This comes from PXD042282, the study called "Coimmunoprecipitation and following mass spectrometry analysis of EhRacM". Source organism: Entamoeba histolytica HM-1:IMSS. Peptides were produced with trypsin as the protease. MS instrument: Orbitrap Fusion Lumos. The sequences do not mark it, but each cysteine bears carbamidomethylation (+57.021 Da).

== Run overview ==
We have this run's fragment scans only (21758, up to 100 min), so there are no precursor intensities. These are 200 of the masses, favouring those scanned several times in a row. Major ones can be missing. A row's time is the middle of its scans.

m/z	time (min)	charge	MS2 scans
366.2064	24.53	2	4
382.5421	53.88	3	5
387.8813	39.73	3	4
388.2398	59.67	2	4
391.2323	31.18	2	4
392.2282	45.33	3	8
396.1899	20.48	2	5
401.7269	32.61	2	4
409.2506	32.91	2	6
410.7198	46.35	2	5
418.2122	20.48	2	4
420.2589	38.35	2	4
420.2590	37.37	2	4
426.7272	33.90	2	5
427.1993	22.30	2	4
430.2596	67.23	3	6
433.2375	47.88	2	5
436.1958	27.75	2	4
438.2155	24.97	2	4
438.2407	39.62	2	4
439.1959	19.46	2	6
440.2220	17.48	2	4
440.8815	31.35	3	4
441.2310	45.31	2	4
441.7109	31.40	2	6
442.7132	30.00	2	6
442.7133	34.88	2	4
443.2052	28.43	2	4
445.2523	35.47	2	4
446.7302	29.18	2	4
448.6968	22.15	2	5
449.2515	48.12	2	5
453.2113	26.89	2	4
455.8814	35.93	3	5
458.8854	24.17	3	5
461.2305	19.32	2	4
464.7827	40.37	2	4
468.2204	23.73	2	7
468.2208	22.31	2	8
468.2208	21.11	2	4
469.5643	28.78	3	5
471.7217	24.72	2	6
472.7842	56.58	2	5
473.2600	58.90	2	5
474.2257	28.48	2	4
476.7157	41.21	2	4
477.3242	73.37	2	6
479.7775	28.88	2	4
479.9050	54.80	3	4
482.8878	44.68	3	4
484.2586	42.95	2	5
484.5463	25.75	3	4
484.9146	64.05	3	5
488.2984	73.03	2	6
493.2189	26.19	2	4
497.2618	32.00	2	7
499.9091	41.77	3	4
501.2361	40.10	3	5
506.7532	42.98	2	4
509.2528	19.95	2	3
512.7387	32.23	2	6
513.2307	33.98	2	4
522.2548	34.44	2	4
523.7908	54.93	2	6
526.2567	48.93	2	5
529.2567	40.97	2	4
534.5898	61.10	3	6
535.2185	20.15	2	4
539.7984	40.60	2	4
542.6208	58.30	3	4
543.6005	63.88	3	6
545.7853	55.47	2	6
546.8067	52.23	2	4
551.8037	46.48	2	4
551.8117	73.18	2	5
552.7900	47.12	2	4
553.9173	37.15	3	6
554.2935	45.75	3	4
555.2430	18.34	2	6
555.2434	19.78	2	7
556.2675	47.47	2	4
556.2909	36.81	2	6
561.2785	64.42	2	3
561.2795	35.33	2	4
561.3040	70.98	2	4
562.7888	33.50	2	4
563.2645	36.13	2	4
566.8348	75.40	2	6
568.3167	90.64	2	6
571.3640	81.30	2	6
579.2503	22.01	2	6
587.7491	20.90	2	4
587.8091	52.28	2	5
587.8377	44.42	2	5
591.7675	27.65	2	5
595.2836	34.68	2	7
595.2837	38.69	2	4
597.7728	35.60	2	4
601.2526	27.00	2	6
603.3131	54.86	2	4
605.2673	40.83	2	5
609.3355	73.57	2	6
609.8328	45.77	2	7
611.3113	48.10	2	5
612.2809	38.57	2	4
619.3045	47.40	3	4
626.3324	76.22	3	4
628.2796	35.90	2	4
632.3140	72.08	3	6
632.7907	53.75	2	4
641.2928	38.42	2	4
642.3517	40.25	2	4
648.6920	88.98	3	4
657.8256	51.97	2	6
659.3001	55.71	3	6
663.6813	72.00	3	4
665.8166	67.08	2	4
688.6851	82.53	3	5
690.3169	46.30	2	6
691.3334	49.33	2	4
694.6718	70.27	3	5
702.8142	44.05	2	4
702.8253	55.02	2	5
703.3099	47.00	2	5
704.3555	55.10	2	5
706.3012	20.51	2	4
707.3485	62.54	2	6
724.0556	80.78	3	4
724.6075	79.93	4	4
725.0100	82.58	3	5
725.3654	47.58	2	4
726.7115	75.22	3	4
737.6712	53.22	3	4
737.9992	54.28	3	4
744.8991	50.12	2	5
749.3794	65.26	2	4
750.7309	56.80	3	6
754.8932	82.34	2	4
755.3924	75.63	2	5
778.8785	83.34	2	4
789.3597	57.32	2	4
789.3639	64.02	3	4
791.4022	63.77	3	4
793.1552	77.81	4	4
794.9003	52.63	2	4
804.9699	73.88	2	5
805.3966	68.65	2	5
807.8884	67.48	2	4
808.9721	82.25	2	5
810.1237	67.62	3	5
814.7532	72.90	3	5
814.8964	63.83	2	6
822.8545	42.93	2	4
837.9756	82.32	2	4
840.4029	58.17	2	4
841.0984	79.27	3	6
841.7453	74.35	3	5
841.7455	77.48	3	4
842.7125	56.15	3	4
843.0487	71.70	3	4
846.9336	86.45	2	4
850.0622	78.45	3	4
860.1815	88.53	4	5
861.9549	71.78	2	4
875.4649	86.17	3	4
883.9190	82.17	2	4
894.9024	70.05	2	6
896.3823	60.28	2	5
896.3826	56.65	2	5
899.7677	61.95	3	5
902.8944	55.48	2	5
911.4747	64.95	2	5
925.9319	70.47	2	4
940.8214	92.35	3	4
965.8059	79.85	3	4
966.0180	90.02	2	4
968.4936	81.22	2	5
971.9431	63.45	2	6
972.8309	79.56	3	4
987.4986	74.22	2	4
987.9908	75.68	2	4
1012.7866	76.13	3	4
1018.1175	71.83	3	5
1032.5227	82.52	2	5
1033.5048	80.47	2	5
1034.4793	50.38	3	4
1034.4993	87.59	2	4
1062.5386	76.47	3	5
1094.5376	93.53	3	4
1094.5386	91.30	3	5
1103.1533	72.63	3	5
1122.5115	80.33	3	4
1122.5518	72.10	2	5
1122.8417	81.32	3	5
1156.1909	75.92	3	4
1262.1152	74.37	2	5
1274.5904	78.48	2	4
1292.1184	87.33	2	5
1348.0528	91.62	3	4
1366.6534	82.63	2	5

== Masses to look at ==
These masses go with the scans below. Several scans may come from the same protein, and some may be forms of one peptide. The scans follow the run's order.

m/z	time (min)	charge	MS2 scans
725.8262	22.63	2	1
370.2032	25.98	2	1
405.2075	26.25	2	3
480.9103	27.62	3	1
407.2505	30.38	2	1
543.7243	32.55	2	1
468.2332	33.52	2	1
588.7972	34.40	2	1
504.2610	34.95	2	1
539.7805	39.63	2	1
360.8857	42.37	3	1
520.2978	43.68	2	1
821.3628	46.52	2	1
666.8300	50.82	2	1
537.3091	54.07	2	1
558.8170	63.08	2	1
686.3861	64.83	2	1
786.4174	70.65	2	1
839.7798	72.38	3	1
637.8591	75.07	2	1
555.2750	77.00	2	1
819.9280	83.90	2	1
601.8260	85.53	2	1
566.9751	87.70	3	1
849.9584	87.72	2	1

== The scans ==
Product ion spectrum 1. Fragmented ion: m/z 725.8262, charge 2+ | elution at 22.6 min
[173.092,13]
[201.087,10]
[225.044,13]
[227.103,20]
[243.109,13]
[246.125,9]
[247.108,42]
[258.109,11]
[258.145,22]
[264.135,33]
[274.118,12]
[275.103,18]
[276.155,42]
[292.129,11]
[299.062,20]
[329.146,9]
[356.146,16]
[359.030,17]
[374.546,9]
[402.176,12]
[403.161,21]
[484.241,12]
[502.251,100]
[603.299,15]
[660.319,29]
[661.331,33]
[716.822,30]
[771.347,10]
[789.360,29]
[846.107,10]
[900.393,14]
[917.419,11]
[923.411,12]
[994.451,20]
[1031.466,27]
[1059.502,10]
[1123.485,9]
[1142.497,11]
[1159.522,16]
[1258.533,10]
Match: QYQNQEGTPEEK [99%]
From: Uncharacterized protein (EHI_146110, C4M3Q5)
Annotated peaks: 276.155: y(2) +EK, 502.251: y(4) +PE, 603.299: y(5) +T, 660.319: y(6) +G, 789.360: y(7) +E, 917.419: y(8) +Q, 1031.466: y(9) +N, 1159.522: y(10) +Q, 292.129: b(2) +QY, 258.145: y(2)-H2O, 484.241: y(4)-H2O, 771.347: y(7)-H2O, 900.393: y(8)-NH3, 1142.497: y(10)-NH3, 274.118: b(2)-H2O, 275.103: b(2)-NH3, 402.176: b(3)-H2O, 403.161: b(3)-NH3, 264.135: a(2), 716.822: precursor-H2O^2, 227.103: int. PE, 243.109: int. QN, 258.109: int. QE, 356.146: int. PEE

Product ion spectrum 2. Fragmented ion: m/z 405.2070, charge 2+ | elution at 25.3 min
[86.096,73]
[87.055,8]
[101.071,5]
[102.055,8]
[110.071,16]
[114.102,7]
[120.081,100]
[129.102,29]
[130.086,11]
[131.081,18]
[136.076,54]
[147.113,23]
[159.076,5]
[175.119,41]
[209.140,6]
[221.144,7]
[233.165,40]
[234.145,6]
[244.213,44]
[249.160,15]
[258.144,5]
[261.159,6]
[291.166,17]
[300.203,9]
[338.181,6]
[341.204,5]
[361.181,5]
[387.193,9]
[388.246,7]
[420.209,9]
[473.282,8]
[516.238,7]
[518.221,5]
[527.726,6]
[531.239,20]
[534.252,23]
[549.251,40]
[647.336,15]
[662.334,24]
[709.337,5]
Match: FIEEGSK [99%]
From: Uncharacterized protein (EHI_196930, C4LVB1)
Annotated peaks: 147.113: y(1) +K, 234.145: y(2) +S, 291.166: y(3) +G, 420.209: y(4) +E, 549.251: y(5) +E, 662.334: y(6) +I, 261.159: b(2) +FI, 129.102: y(1)-H2O, 130.086: y(1)-NH3, 531.239: y(5)-H2O, 233.165: a(2), 86.096: Imm-L/I, 102.055: Imm-E, 120.081: Imm-F

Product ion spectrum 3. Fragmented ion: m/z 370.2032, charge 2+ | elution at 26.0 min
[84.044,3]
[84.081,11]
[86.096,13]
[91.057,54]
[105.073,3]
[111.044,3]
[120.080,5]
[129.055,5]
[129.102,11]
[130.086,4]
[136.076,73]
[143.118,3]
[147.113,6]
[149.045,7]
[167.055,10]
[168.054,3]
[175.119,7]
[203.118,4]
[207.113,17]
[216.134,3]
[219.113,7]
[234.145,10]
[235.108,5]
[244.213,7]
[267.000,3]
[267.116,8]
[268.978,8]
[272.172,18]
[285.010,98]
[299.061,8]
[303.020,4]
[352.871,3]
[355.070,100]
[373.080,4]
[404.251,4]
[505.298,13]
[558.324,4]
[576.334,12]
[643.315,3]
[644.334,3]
Match: YATGLSK [99%]
From: Uncharacterized protein (EHI_146110, C4M3Q5)
Annotated peaks: 147.113: y(1) +K, 234.145: y(2) +S, 404.251: y(4) +GL, 505.298: y(5) +T, 576.334: y(6) +A, 235.108: b(2) +YA, 129.102: y(1)-H2O, 130.086: y(1)-NH3, 216.134: y(2)-H2O, 558.324: y(6)-H2O, 207.113: a(2), 84.081: Imm-K-NH3, 86.096: Imm-L/I, 136.076: Imm-Y

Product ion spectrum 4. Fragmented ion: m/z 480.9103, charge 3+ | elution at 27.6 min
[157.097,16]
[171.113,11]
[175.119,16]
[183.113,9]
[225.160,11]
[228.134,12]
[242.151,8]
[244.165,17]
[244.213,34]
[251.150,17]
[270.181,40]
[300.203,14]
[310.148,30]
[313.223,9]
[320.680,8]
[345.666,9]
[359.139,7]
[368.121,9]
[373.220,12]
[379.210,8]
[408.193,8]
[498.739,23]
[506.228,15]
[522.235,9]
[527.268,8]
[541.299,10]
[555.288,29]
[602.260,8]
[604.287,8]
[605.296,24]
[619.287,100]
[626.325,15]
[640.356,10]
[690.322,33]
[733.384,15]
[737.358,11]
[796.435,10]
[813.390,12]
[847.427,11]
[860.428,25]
Match: LHQTQEVVDM(ox)PK [90%]
From: Transmembrane protein (EHI_111800, C4M578)
Annotated peaks: 244.165: y(2) +PK, 506.228: y(4) +DM(ox), 605.296: y(5) +V, 251.150: b(2) +LH, 379.210: b(3) +Q, 737.358: b(6) +TQE, 541.299: y(5)-CH4SO
Probable co-eluting peptide: VGLAPNM(ox)NK, 2+, precursor 480.25. Ions: 157.097: b(2), 270.181: b(3), 408.193: y(3), 522.235: y(4), 619.287: y(5), 690.322: y(6), 813.390: b(8), 860.428: y(8)

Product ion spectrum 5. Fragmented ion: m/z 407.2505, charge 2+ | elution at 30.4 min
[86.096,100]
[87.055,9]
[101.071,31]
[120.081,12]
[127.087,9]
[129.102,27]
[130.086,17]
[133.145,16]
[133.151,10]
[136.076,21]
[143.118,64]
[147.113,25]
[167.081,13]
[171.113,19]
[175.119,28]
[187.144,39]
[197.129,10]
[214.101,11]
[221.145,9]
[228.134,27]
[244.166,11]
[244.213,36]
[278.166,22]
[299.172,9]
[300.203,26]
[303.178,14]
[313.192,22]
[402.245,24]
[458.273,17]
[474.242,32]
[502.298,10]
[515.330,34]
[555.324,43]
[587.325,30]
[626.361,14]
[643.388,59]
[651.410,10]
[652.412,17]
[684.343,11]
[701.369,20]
Match: AVQIVQR [90%]
From: Copine, putative (EHI_192760, C4M916)
Annotated peaks: 175.119: y(1) +R, 303.178: y(2) +Q, 402.245: y(3) +V, 515.330: y(4) +I, 643.388: y(5) +Q, 171.113: b(2) +AV, 299.172: b(3) +Q, 626.361: y(5)-NH3, 143.118: a(2), 86.096: Imm-L/I, 101.071: Imm-Q

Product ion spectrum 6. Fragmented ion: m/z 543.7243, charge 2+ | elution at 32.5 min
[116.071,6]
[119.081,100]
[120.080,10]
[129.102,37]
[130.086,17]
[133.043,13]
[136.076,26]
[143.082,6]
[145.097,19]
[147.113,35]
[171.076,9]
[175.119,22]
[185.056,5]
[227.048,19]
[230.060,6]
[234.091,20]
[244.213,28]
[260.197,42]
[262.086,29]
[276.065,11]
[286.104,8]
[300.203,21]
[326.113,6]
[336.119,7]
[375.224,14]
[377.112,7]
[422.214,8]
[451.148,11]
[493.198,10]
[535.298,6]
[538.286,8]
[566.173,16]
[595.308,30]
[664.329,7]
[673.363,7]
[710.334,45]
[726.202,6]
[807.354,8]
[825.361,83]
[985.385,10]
Match: (ac)-MGICFECK [35%]
From: Zinc finger domain containing protein (EHI_058540, C4M5G0), if the peptide is right
Annotated peaks: 147.113: y(1) +K, 129.102: y(1)-H2O, 130.086: y(1)-NH3, 120.080: Imm-F, 133.043: Imm-C(cam)

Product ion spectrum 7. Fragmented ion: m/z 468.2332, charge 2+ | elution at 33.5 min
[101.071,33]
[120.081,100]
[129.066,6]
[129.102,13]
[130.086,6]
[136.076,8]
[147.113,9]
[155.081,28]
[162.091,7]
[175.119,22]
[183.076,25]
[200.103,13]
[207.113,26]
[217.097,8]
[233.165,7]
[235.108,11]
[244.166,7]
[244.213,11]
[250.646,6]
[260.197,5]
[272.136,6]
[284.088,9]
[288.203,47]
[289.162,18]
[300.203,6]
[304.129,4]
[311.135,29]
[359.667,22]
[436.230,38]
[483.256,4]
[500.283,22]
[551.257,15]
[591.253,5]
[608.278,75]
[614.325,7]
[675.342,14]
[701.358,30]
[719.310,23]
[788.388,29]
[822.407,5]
Match: FSSNPDIR [99%]
From: Copine, putative (EHI_192760, C4M916)
Annotated peaks: 175.119: y(1) +R, 288.203: y(2) +I, 500.283: y(4) +PD, 250.646: y(4)^2, 614.325: y(5) +N, 701.358: y(6) +S, 788.388: y(7) +S, 235.108: b(2) +FS, 483.256: y(4)-NH3, 217.097: b(2)-H2O, 304.129: b(3)-H2O, 207.113: a(2), 120.081: Imm-F

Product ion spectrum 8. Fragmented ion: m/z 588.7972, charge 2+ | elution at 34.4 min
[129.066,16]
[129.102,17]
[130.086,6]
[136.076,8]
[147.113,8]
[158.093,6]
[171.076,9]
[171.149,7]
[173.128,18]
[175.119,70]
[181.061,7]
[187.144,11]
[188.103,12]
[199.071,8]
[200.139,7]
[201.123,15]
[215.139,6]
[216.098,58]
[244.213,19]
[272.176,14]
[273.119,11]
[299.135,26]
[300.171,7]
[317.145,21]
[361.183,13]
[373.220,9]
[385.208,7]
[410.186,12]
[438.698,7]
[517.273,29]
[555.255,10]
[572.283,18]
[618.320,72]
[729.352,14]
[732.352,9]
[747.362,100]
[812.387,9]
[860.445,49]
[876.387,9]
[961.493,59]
Match: TNTLETGVGER [99%]
From: Uncharacterized protein (EHI_146110, C4M3Q5)
Annotated peaks: 175.119: y(1) +R, 361.183: y(3) +GE, 517.273: y(5) +GV, 618.320: y(6) +T, 747.362: y(7) +E, 860.445: y(8) +L, 961.493: y(9) +T, 216.098: b(2) +TN, 317.145: b(3) +T, 158.093: y(1)-NH3, 729.352: y(7)-H2O, 199.071: b(2)-NH3, 299.135: b(3)-H2O, 188.103: a(2), 187.144: int. TL-CO, 215.139: int. TL

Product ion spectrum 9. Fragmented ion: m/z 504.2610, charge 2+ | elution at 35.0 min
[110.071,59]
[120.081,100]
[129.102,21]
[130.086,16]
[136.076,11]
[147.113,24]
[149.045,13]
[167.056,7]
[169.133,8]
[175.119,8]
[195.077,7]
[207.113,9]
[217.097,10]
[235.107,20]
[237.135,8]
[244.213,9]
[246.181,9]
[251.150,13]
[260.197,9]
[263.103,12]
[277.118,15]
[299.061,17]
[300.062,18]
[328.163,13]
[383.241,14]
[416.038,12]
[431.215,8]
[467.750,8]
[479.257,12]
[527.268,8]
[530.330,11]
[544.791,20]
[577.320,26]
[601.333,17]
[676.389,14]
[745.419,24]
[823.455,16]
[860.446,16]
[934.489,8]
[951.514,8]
Match: FDSQGNVIK [99%]
From: Transmembrane protein (EHI_111800, C4M578)
Annotated peaks: 147.113: y(1) +K, 260.197: y(2) +I, 530.330: y(5) +GNV, 745.419: y(7) +SQ, 860.446: y(8) +D, 263.103: b(2) +FD, 129.102: y(1)-H2O, 130.086: y(1)-NH3, 235.107: a(2), 120.081: Imm-F
Probable co-eluting peptide: NPVLHQFVGHHVK, 3+, precursor 504.61. Ions: 246.181: y(2), 383.241: y(3), 577.320: y(5), 676.389: y(6), 823.455: y(7), 951.514: y(8)

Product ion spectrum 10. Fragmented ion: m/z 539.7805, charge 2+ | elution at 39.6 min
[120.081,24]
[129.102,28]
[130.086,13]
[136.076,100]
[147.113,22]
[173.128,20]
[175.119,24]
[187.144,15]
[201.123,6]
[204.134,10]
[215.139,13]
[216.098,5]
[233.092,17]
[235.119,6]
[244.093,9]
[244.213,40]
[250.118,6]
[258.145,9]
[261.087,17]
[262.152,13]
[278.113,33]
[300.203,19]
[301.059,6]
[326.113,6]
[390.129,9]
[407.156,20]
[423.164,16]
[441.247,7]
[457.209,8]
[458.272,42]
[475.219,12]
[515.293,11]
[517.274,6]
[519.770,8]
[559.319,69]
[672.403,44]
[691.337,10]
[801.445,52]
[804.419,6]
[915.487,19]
Match: YNEITPSVR [99%]
From: Copine, putative (EHI_192760, C4M916)
Annotated peaks: 175.119: y(1) +R, 458.272: y(4) +PSV, 559.319: y(5) +T, 672.403: y(6) +I, 801.445: y(7) +E, 915.487: y(8) +N, 278.113: b(2) +YN, 407.156: b(3) +E, 441.247: y(4)-NH3, 261.087: b(2)-NH3, 390.129: b(3)-NH3, 250.118: a(2), 187.144: int. IT-CO, 215.139: int. IT, 216.098: int. NE-CO, 244.093: int. NE, 136.076: Imm-Y

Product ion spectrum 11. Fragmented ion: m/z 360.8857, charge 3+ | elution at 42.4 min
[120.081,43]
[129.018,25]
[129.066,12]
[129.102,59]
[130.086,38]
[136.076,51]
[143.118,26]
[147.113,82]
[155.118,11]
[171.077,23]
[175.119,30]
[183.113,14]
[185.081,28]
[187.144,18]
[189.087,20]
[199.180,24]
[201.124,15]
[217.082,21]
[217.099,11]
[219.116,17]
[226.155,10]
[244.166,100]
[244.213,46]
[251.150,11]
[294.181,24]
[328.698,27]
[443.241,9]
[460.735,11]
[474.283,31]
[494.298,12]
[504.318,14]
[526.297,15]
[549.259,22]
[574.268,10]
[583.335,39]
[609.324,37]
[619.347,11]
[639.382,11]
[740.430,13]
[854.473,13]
Match: IINTLHIEK [99%]
From: Axoneme-associated protein mst101 (EHI_049670, C4LUG8)
Annotated peaks: 147.113: y(1) +K, 526.297: y(4) +HIE, 639.382: y(5) +L, 740.430: y(6) +T, 854.473: y(7) +N, 129.102: y(1)-H2O, 130.086: y(1)-NH3, 199.180: a(2)

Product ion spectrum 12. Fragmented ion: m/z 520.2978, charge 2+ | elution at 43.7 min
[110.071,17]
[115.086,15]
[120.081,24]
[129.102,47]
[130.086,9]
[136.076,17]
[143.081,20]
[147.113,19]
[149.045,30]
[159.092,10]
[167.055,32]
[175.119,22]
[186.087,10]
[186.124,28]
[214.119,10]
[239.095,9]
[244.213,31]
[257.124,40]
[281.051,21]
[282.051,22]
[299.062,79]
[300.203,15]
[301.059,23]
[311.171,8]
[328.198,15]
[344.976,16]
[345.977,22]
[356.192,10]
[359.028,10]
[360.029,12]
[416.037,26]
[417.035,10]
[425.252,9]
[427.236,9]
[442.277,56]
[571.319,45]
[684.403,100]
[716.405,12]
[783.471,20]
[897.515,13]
Match: AANVLEPVAR [99%]
From: Uncharacterized protein (EHI_146110, C4M3Q5)
Annotated peaks: 175.119: y(1) +R, 442.277: y(4) +PVA, 571.319: y(5) +E, 684.403: y(6) +L, 783.471: y(7) +V, 897.515: y(8) +N, 143.081: b(2) +AA, 257.124: b(3) +N, 356.192: b(4) +V, 328.198: y(3)-NH3, 425.252: y(4)-NH3, 115.086: a(2)

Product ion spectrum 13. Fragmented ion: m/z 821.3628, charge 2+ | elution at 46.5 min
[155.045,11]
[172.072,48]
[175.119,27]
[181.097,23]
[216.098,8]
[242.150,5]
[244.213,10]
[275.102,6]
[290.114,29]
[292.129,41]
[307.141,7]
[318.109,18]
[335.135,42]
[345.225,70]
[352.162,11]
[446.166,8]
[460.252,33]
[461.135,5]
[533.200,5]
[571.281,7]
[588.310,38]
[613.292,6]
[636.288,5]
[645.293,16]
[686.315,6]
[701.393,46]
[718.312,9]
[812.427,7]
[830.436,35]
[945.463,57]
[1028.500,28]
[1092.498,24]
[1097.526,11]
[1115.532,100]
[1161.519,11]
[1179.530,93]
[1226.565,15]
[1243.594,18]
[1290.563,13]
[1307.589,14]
Match: GNYQSM(ox)DELQDGLR [99%]
From: Copine, putative (EHI_192760, C4M916)
Annotated peaks: 175.119: y(1) +R, 345.225: y(3) +GL, 460.252: y(4) +D, 588.310: y(5) +Q, 701.393: y(6) +L, 830.436: y(7) +E, 945.463: y(8) +D, 1092.498: y(9) +M(ox), 1179.530: y(10) +S, 1307.589: y(11) +Q, 172.072: b(2) +GN, 335.135: b(3) +Y, 571.281: y(5)-NH3, 812.427: y(7)-H2O, 1028.500: y(9)-CH4SO, 1115.532: y(10)-CH4SO, 1161.519: y(10)-H2O, 1243.594: y(11)-CH4SO, 1290.563: y(11)-NH3, 645.293: y(11)-H2O^2, 155.045: b(2)-NH3, 318.109: b(3)-NH3, 446.166: b(4)-NH3, 533.200: b(5)-NH3, 307.141: a(3), 216.098: int. QS, 242.150: int. LQ, 292.129: int. YQ

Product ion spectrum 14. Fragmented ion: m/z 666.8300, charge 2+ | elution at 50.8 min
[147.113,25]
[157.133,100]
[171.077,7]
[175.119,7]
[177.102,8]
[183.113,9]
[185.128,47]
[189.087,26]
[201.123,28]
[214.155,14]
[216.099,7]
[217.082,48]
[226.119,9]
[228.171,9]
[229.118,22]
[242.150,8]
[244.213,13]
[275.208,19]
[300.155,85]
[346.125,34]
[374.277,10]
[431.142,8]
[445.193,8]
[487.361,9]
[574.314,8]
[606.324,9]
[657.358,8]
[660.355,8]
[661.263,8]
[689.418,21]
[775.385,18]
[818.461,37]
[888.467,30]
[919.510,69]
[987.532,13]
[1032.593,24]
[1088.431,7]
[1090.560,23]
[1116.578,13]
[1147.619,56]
Match: SEEVLDDAEVVK [99%]
From: Axoneme-associated protein mst101 (EHI_049670, C4LUG8)
Annotated peaks: 147.113: y(1) +K, 660.355: y(6), 775.385: y(7) +D, 888.467: y(8) +L, 987.532: y(9) +V, 1116.578: y(10) +E, 217.082: b(2) +SE, 346.125: b(3) +E, 445.193: b(4) +V, 228.171: y(2)-H2O, 189.087: a(2), 431.142: int. DDAE
Probable co-eluting peptide: ALDLTESDIVKK, 2+, precursor 666.38. Ions: 185.128: b(2), 275.208: y(2), 300.155: b(3), 374.277: y(3), 487.361: y(4), 689.418: y(6), 818.461: y(7), 919.510: y(8), 1032.593: y(9), 1147.619: y(10)

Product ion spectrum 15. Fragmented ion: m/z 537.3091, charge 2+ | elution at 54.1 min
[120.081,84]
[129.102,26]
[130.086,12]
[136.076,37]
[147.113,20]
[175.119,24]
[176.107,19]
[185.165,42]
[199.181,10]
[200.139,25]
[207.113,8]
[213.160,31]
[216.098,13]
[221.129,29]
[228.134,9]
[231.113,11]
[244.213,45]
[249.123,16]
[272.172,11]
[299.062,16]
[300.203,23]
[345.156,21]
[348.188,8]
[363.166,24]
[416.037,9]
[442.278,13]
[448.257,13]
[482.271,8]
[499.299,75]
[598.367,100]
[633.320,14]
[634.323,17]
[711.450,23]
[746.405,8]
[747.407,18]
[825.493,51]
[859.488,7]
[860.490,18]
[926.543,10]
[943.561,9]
Match: FTNIVGPGIR [99%]
From: Uncharacterized protein (EHI_146110, C4M3Q5)
Annotated peaks: 175.119: y(1) +R, 442.278: y(4) +PGI, 499.299: y(5) +G, 598.367: y(6) +V, 711.450: y(7) +I, 825.493: y(8) +N, 926.543: y(9) +T, 249.123: b(2) +FT, 363.166: b(3) +N, 482.271: y(5)-NH3, 231.113: b(2)-H2O, 345.156: b(3)-H2O, 221.129: a(2), 185.165: int. IV-CO, 200.139: int. NI-CO, 213.160: int. IV, 216.098: int. TN, 228.134: int. NI, 120.081: Imm-F

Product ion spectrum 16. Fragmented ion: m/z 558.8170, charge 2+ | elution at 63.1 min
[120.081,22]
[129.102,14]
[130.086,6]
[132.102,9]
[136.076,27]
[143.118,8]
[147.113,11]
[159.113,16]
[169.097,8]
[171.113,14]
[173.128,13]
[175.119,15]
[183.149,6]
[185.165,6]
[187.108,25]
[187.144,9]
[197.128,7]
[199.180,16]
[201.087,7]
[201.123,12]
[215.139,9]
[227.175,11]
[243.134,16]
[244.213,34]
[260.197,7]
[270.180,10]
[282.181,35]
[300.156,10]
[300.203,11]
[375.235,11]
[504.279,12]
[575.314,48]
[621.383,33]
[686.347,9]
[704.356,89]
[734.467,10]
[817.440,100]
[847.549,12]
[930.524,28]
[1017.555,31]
Match: VSILEAELSR [99%]
From: Axoneme-associated protein mst101 (EHI_049670, C4LUG8)
Annotated peaks: 175.119: y(1) +R, 375.235: y(3) +LS, 504.279: y(4) +E, 575.314: y(5) +A, 704.356: y(6) +E, 817.440: y(7) +L, 930.524: y(8) +I, 1017.555: y(9) +S, 187.108: b(2) +VS, 686.347: y(6)-H2O, 169.097: b(2)-H2O, 282.181: b(3)-H2O, 159.113: a(2), 173.128: int. SI-CO, 199.180: int. IL-CO, 201.087: int. EA, 201.123: int. SI, 215.139: int. LE-CO, 227.175: int. IL, 243.134: int. LE

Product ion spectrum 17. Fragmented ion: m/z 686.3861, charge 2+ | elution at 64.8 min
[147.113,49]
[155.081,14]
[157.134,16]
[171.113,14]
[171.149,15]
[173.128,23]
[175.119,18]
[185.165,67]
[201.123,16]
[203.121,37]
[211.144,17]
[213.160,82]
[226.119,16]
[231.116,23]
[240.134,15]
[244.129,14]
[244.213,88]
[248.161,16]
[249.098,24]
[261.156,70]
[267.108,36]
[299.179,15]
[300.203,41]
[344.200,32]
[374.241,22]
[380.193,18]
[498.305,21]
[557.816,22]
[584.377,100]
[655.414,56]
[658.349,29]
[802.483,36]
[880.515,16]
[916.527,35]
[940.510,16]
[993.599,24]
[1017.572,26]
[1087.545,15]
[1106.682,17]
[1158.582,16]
Match: LSGPTNFAPLINK [99%]
From: Copine, putative (EHI_192760, C4M916)
Annotated peaks: 147.113: y(1) +K, 261.156: y(2) +N, 374.241: y(3) +I, 584.377: y(5) +PL, 655.414: y(6) +A, 802.483: y(7) +F, 916.527: y(8) +N, 1017.572: y(9) +T, 557.816: y(10)^2 +P, 201.123: b(2) +LS, 244.129: y(2)-NH3, 240.134: b(3)-H2O, 173.128: a(2)
Probable co-eluting peptide: VLMVVGGGDAAM(ox)EEALHLTK, 3+, precursor 686.35. Ions: 213.160: b(2), 248.161: y(2), 344.200: b(3), 498.305: y(4), 940.510: y(8), 1087.545: y(9), 1158.582: y(10)

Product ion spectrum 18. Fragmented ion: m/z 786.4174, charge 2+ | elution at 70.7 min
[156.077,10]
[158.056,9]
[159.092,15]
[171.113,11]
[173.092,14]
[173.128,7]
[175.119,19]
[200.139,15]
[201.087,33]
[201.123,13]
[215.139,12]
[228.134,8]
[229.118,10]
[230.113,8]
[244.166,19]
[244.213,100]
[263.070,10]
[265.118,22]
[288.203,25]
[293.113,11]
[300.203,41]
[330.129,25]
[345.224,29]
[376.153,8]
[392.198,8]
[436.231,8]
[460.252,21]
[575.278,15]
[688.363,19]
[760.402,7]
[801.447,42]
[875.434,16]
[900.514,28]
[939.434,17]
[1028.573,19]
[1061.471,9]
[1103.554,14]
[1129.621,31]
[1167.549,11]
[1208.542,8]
Match: AEELIQQLKENEK [30%]; alternatively ISIRSNQNGQPTTR [5%]
Different peptides fit this precursor.
From: Exocyst component Exo84 C-terminal domain-containing protein (EHI_036860, C4M9V3), if the peptide is right
Annotated peaks (top candidate): 1129.621: y(9), 201.087: b(2) +AE, 330.129: b(3) +E, 436.231: y(7)-NH3^2, 173.092: a(2)

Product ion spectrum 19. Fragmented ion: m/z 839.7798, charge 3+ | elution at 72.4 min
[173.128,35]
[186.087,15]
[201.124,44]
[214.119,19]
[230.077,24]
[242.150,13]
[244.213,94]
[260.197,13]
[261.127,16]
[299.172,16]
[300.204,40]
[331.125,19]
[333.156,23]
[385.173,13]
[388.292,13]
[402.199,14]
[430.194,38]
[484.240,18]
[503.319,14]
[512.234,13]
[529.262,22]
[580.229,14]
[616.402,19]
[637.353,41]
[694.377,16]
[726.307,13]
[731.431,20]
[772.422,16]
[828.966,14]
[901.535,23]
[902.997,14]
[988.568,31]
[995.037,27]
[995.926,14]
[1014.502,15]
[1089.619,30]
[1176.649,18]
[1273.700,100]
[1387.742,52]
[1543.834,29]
Match: VTDNVGQFLGVNPSTSGIDIDKIK [99%]
From: Uncharacterized protein (EHI_146110, C4M3Q5)
Annotated peaks: 260.197: y(2) +IK, 388.292: y(3) +K, 503.319: y(4) +D, 616.402: y(5) +I, 731.431: y(6) +D, 901.535: y(8) +GI, 988.568: y(9) +S, 1089.619: y(10) +T, 1176.649: y(11) +S, 1273.700: y(12) +P, 637.353: y(12)^2, 1387.742: y(13) +N, 694.377: y(13)^2, 1543.834: y(15) +GV, 772.422: y(15)^2, 828.966: y(16)^2 +L, 995.037: y(19)^2 +GQF, 201.124: b(2) +VT, 430.194: b(4) +DN, 529.262: b(5) +V, 512.234: b(5)-NH3, 173.128: a(2), 402.199: a(4), 186.087: int. GQ, 214.119: int. NV, 230.077: int. DN, 331.125: int. TDN, 333.156: int. GQF

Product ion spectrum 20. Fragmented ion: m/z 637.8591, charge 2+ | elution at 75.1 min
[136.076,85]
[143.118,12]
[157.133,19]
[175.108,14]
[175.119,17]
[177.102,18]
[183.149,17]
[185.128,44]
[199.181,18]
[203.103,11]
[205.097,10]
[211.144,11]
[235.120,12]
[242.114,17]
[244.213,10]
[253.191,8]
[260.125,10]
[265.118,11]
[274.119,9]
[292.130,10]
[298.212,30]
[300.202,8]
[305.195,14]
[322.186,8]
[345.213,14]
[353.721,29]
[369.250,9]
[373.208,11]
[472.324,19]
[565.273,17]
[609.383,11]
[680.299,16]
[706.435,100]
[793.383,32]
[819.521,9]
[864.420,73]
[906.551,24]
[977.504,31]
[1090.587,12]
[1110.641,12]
Match: LALIALDNEFR [99%]
From: Uncharacterized protein (EHI_035670, C4LXZ7)
Annotated peaks: 175.119: y(1) +R, 322.186: y(2) +F, 565.273: y(4) +NE, 680.299: y(5) +D, 793.383: y(6) +L, 864.420: y(7) +A, 977.504: y(8) +I, 1090.587: y(9) +L, 185.128: b(2) +LA, 298.212: b(3) +L, 157.133: a(2), 369.250: int. ALIA

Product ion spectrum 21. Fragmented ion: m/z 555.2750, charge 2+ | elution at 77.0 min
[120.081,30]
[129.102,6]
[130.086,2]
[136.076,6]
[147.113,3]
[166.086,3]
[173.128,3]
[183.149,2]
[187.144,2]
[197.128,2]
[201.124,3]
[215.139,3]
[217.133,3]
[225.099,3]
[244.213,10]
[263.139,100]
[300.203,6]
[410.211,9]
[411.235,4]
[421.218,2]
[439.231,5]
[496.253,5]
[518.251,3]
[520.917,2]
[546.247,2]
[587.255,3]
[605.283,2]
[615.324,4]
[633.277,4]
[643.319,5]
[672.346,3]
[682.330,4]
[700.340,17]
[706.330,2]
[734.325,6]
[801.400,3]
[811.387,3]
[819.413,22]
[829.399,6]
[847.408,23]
Match: LTSHGFGFPF [99%]
From: Exocyst component Exo84 C-terminal domain-containing protein (EHI_036860, C4M9V3)
Annotated peaks: 166.086: y(1) +F, 263.139: y(2) +P, 410.211: y(3) +F, 215.139: b(2) +LT, 439.231: b(4) +SH, 496.253: b(5) +G, 643.319: b(6) +F, 700.340: b(7) +G, 847.408: b(8) +F, 197.128: b(2)-H2O, 421.218: b(4)-H2O, 682.330: b(7)-H2O, 829.399: b(8)-H2O, 187.144: a(2), 411.235: a(4), 615.324: a(6), 672.346: a(7), 819.413: a(8), 225.099: int. SH, 120.081: Imm-F

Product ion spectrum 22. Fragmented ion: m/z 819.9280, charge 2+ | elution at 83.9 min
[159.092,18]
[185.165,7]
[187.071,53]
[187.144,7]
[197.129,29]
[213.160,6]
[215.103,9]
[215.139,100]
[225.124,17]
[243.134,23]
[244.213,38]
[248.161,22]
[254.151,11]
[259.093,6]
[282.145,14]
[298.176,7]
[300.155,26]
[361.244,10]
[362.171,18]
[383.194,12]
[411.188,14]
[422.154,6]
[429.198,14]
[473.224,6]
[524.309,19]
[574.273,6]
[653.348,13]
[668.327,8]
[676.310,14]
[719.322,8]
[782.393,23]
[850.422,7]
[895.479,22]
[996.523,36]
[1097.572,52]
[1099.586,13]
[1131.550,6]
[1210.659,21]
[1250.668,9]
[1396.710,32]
Match: EIGELTTIEEYLTK [99%]
From: Rhodanese domain-containing protein (EHI_175400, C4M3A7)
Annotated peaks: 248.161: y(2) +TK, 361.244: y(3) +L, 524.309: y(4) +Y, 653.348: y(5) +E, 782.393: y(6) +E, 895.479: y(7) +I, 996.523: y(8) +T, 1097.572: y(9) +T, 1210.659: y(10) +L, 1396.710: y(12) +GE, 243.134: b(2) +EI, 300.155: b(3) +G, 429.198: b(4) +E, 225.124: b(2)-H2O, 282.145: b(3)-H2O, 411.188: b(4)-H2O, 215.139: a(2), 187.071: int. GE, 259.093: int. EE, 422.154: int. EEY, 473.224: int. TIEE

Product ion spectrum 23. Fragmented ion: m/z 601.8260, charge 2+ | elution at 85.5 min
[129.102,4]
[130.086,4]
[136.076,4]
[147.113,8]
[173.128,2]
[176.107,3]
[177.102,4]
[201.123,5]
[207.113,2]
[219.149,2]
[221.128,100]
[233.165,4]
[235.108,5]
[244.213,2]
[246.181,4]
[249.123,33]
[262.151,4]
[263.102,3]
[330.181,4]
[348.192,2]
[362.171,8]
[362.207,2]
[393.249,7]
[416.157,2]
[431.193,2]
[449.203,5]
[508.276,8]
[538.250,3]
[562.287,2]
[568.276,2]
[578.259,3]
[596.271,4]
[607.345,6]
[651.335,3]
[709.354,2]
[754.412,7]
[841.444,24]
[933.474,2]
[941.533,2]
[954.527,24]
Match: TFLSFVDFVK [99%]
From: Acetyltransferase, GNAT family (EHI_088480, C4MA17)
Annotated peaks: 147.113: y(1) +K, 246.181: y(2) +V, 393.249: y(3) +F, 508.276: y(4) +D, 607.345: y(5) +V, 754.412: y(6) +F, 841.444: y(7) +S, 954.527: y(8) +L, 249.123: b(2) +TF, 362.207: b(3) +L, 129.102: y(1)-H2O, 130.086: y(1)-NH3, 221.128: a(2), 173.128: int. LS-CO, 201.123: int. LS, 207.113: int. SF-CO, 235.108: int. SF, 263.102: int. DF, 330.181: int. FLS-H2O, 348.192: int. FLS, 362.171: int. FVD, 449.203: int. SFVD

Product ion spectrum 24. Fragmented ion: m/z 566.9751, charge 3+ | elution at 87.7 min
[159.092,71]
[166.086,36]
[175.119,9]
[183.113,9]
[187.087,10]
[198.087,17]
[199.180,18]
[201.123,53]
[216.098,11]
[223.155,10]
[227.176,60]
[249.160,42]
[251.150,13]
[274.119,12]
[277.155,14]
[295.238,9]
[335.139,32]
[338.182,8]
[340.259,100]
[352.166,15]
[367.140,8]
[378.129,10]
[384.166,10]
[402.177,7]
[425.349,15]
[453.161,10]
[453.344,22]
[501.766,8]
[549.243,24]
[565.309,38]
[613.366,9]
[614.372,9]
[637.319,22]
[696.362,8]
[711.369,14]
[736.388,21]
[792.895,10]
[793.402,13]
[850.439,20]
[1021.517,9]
Match: HISLNLGDLVDDFIK [99%]
From: Rhodanese domain-containing protein (EHI_175400, C4M3A7)
Annotated peaks: 637.319: y(5), 736.388: y(6) +V, 1021.517: y(9) +GDL, 251.150: b(2) +HI, 338.182: b(3) +S, 565.309: b(5) +LN, 850.439: b(8) +LGD, 223.155: a(2)

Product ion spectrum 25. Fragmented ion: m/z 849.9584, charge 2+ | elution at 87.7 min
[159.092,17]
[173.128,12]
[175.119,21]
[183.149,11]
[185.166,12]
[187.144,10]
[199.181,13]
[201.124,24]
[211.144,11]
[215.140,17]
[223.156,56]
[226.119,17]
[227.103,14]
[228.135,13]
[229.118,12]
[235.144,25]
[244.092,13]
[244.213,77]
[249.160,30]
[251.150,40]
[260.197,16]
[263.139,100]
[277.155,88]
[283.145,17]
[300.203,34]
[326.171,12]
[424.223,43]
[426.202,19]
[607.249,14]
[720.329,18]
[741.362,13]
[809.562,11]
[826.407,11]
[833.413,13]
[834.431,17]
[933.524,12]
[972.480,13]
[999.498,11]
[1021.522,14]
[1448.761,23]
Match: HISLNLGDLVDDFIK [60%]
From: Rhodanese domain-containing protein (EHI_175400, C4M3A7), if the peptide is right
Annotated peaks: 260.197: y(2) +IK, 1021.522: y(9), 1448.761: y(13), 251.150: b(2) +HI, 833.413: b(8)-NH3, 223.156: a(2)

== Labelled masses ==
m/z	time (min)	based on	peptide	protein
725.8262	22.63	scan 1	QYQNQEGTPEEK	Uncharacterized protein (C4M3Q5)
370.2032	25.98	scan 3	YATGLSK	Uncharacterized protein (C4M3Q5)
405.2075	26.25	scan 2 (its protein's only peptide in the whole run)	FIEEGSK	Uncharacterized protein (C4LVB1) (rests on one peptide)
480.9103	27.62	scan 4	LHQTQEVVDM(ox)PK	Transmembrane protein (C4M578)
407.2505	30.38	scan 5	AVQIVQR	Copine, putative (C4M916)
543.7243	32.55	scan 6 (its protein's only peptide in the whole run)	(ac)-MGICFECK (only a guess)	Zinc finger domain containing protein (C4M5G0), if the peptide is right (rests on one peptide)
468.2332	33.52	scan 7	FSSNPDIR	Copine, putative (C4M916)
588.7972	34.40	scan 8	TNTLETGVGER	Uncharacterized protein (C4M3Q5)
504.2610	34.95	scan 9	FDSQGNVIK	Transmembrane protein (C4M578)
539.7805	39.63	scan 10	YNEITPSVR	Copine, putative (C4M916)
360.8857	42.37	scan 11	IINTLHIEK	Axoneme-associated protein mst101 (C4LUG8)
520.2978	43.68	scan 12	AANVLEPVAR	Uncharacterized protein (C4M3Q5)
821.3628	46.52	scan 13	GNYQSM(ox)DELQDGLR	Copine, putative (C4M916)
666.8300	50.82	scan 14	SEEVLDDAEVVK	Axoneme-associated protein mst101 (C4LUG8)
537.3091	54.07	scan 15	FTNIVGPGIR	Uncharacterized protein (C4M3Q5)
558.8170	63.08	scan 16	VSILEAELSR	Axoneme-associated protein mst101 (C4LUG8)
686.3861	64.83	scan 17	LSGPTNFAPLINK	Copine, putative (C4M916)
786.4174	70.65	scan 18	AEELIQQLKENEK (only a guess)	Exocyst component Exo84 C-terminal domain-containing protein (C4M9V3), if the peptide is right
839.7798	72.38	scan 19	VTDNVGQFLGVNPSTSGIDIDKIK	Uncharacterized protein (C4M3Q5)
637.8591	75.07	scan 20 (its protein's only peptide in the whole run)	LALIALDNEFR	Uncharacterized protein (C4LXZ7) (rests on one peptide)
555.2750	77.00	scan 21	LTSHGFGFPF	Exocyst component Exo84 C-terminal domain-containing protein (C4M9V3)
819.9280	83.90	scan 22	EIGELTTIEEYLTK	Rhodanese domain-containing protein (C4M3A7)
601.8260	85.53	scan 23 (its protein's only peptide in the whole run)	TFLSFVDFVK	Acetyltransferase, GNAT family (C4MA17) (rests on one peptide)
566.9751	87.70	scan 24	HISLNLGDLVDDFIK	Rhodanese domain-containing protein (C4M3A7)
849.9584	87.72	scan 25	HISLNLGDLVDDFIK (uncertain)	Rhodanese domain-containing protein (C4M3A7), if the peptide is right

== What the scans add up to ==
- Scans 1, 3, 8, 12, 15 and 19: 6 peptides of Uncharacterized protein (EHI_146110, C4M3Q5). These scans cover residues 115-134, 168-186, 276-299 and 344-354 of its 397 residues.
- Scans 4 and 9: 2 peptides of Transmembrane protein (EHI_111800, C4M578). These scans cover residues 205-213 and 248-259 of its 287 residues.
- Scans 5, 7, 10, 13 and 17: 5 peptides of Copine, putative (EHI_192760, C4M916). These scans cover residues 15-22, 28-41 and 139-167 of its 273 residues.
- Scans 11, 14 and 16: 3 peptides of Axoneme-associated protein mst101 (EHI_049670, C4LUG8). These scans cover residues 34-43, 113-121 and 126-137 of its 822 residues.
- Scans 22 and 24: 2 peptides of Rhodanese domain-containing protein (EHI_175400, C4M3A7). These scans cover residues 56-69 and 898-912 of its 919 residues. Scan 25 may belong here too.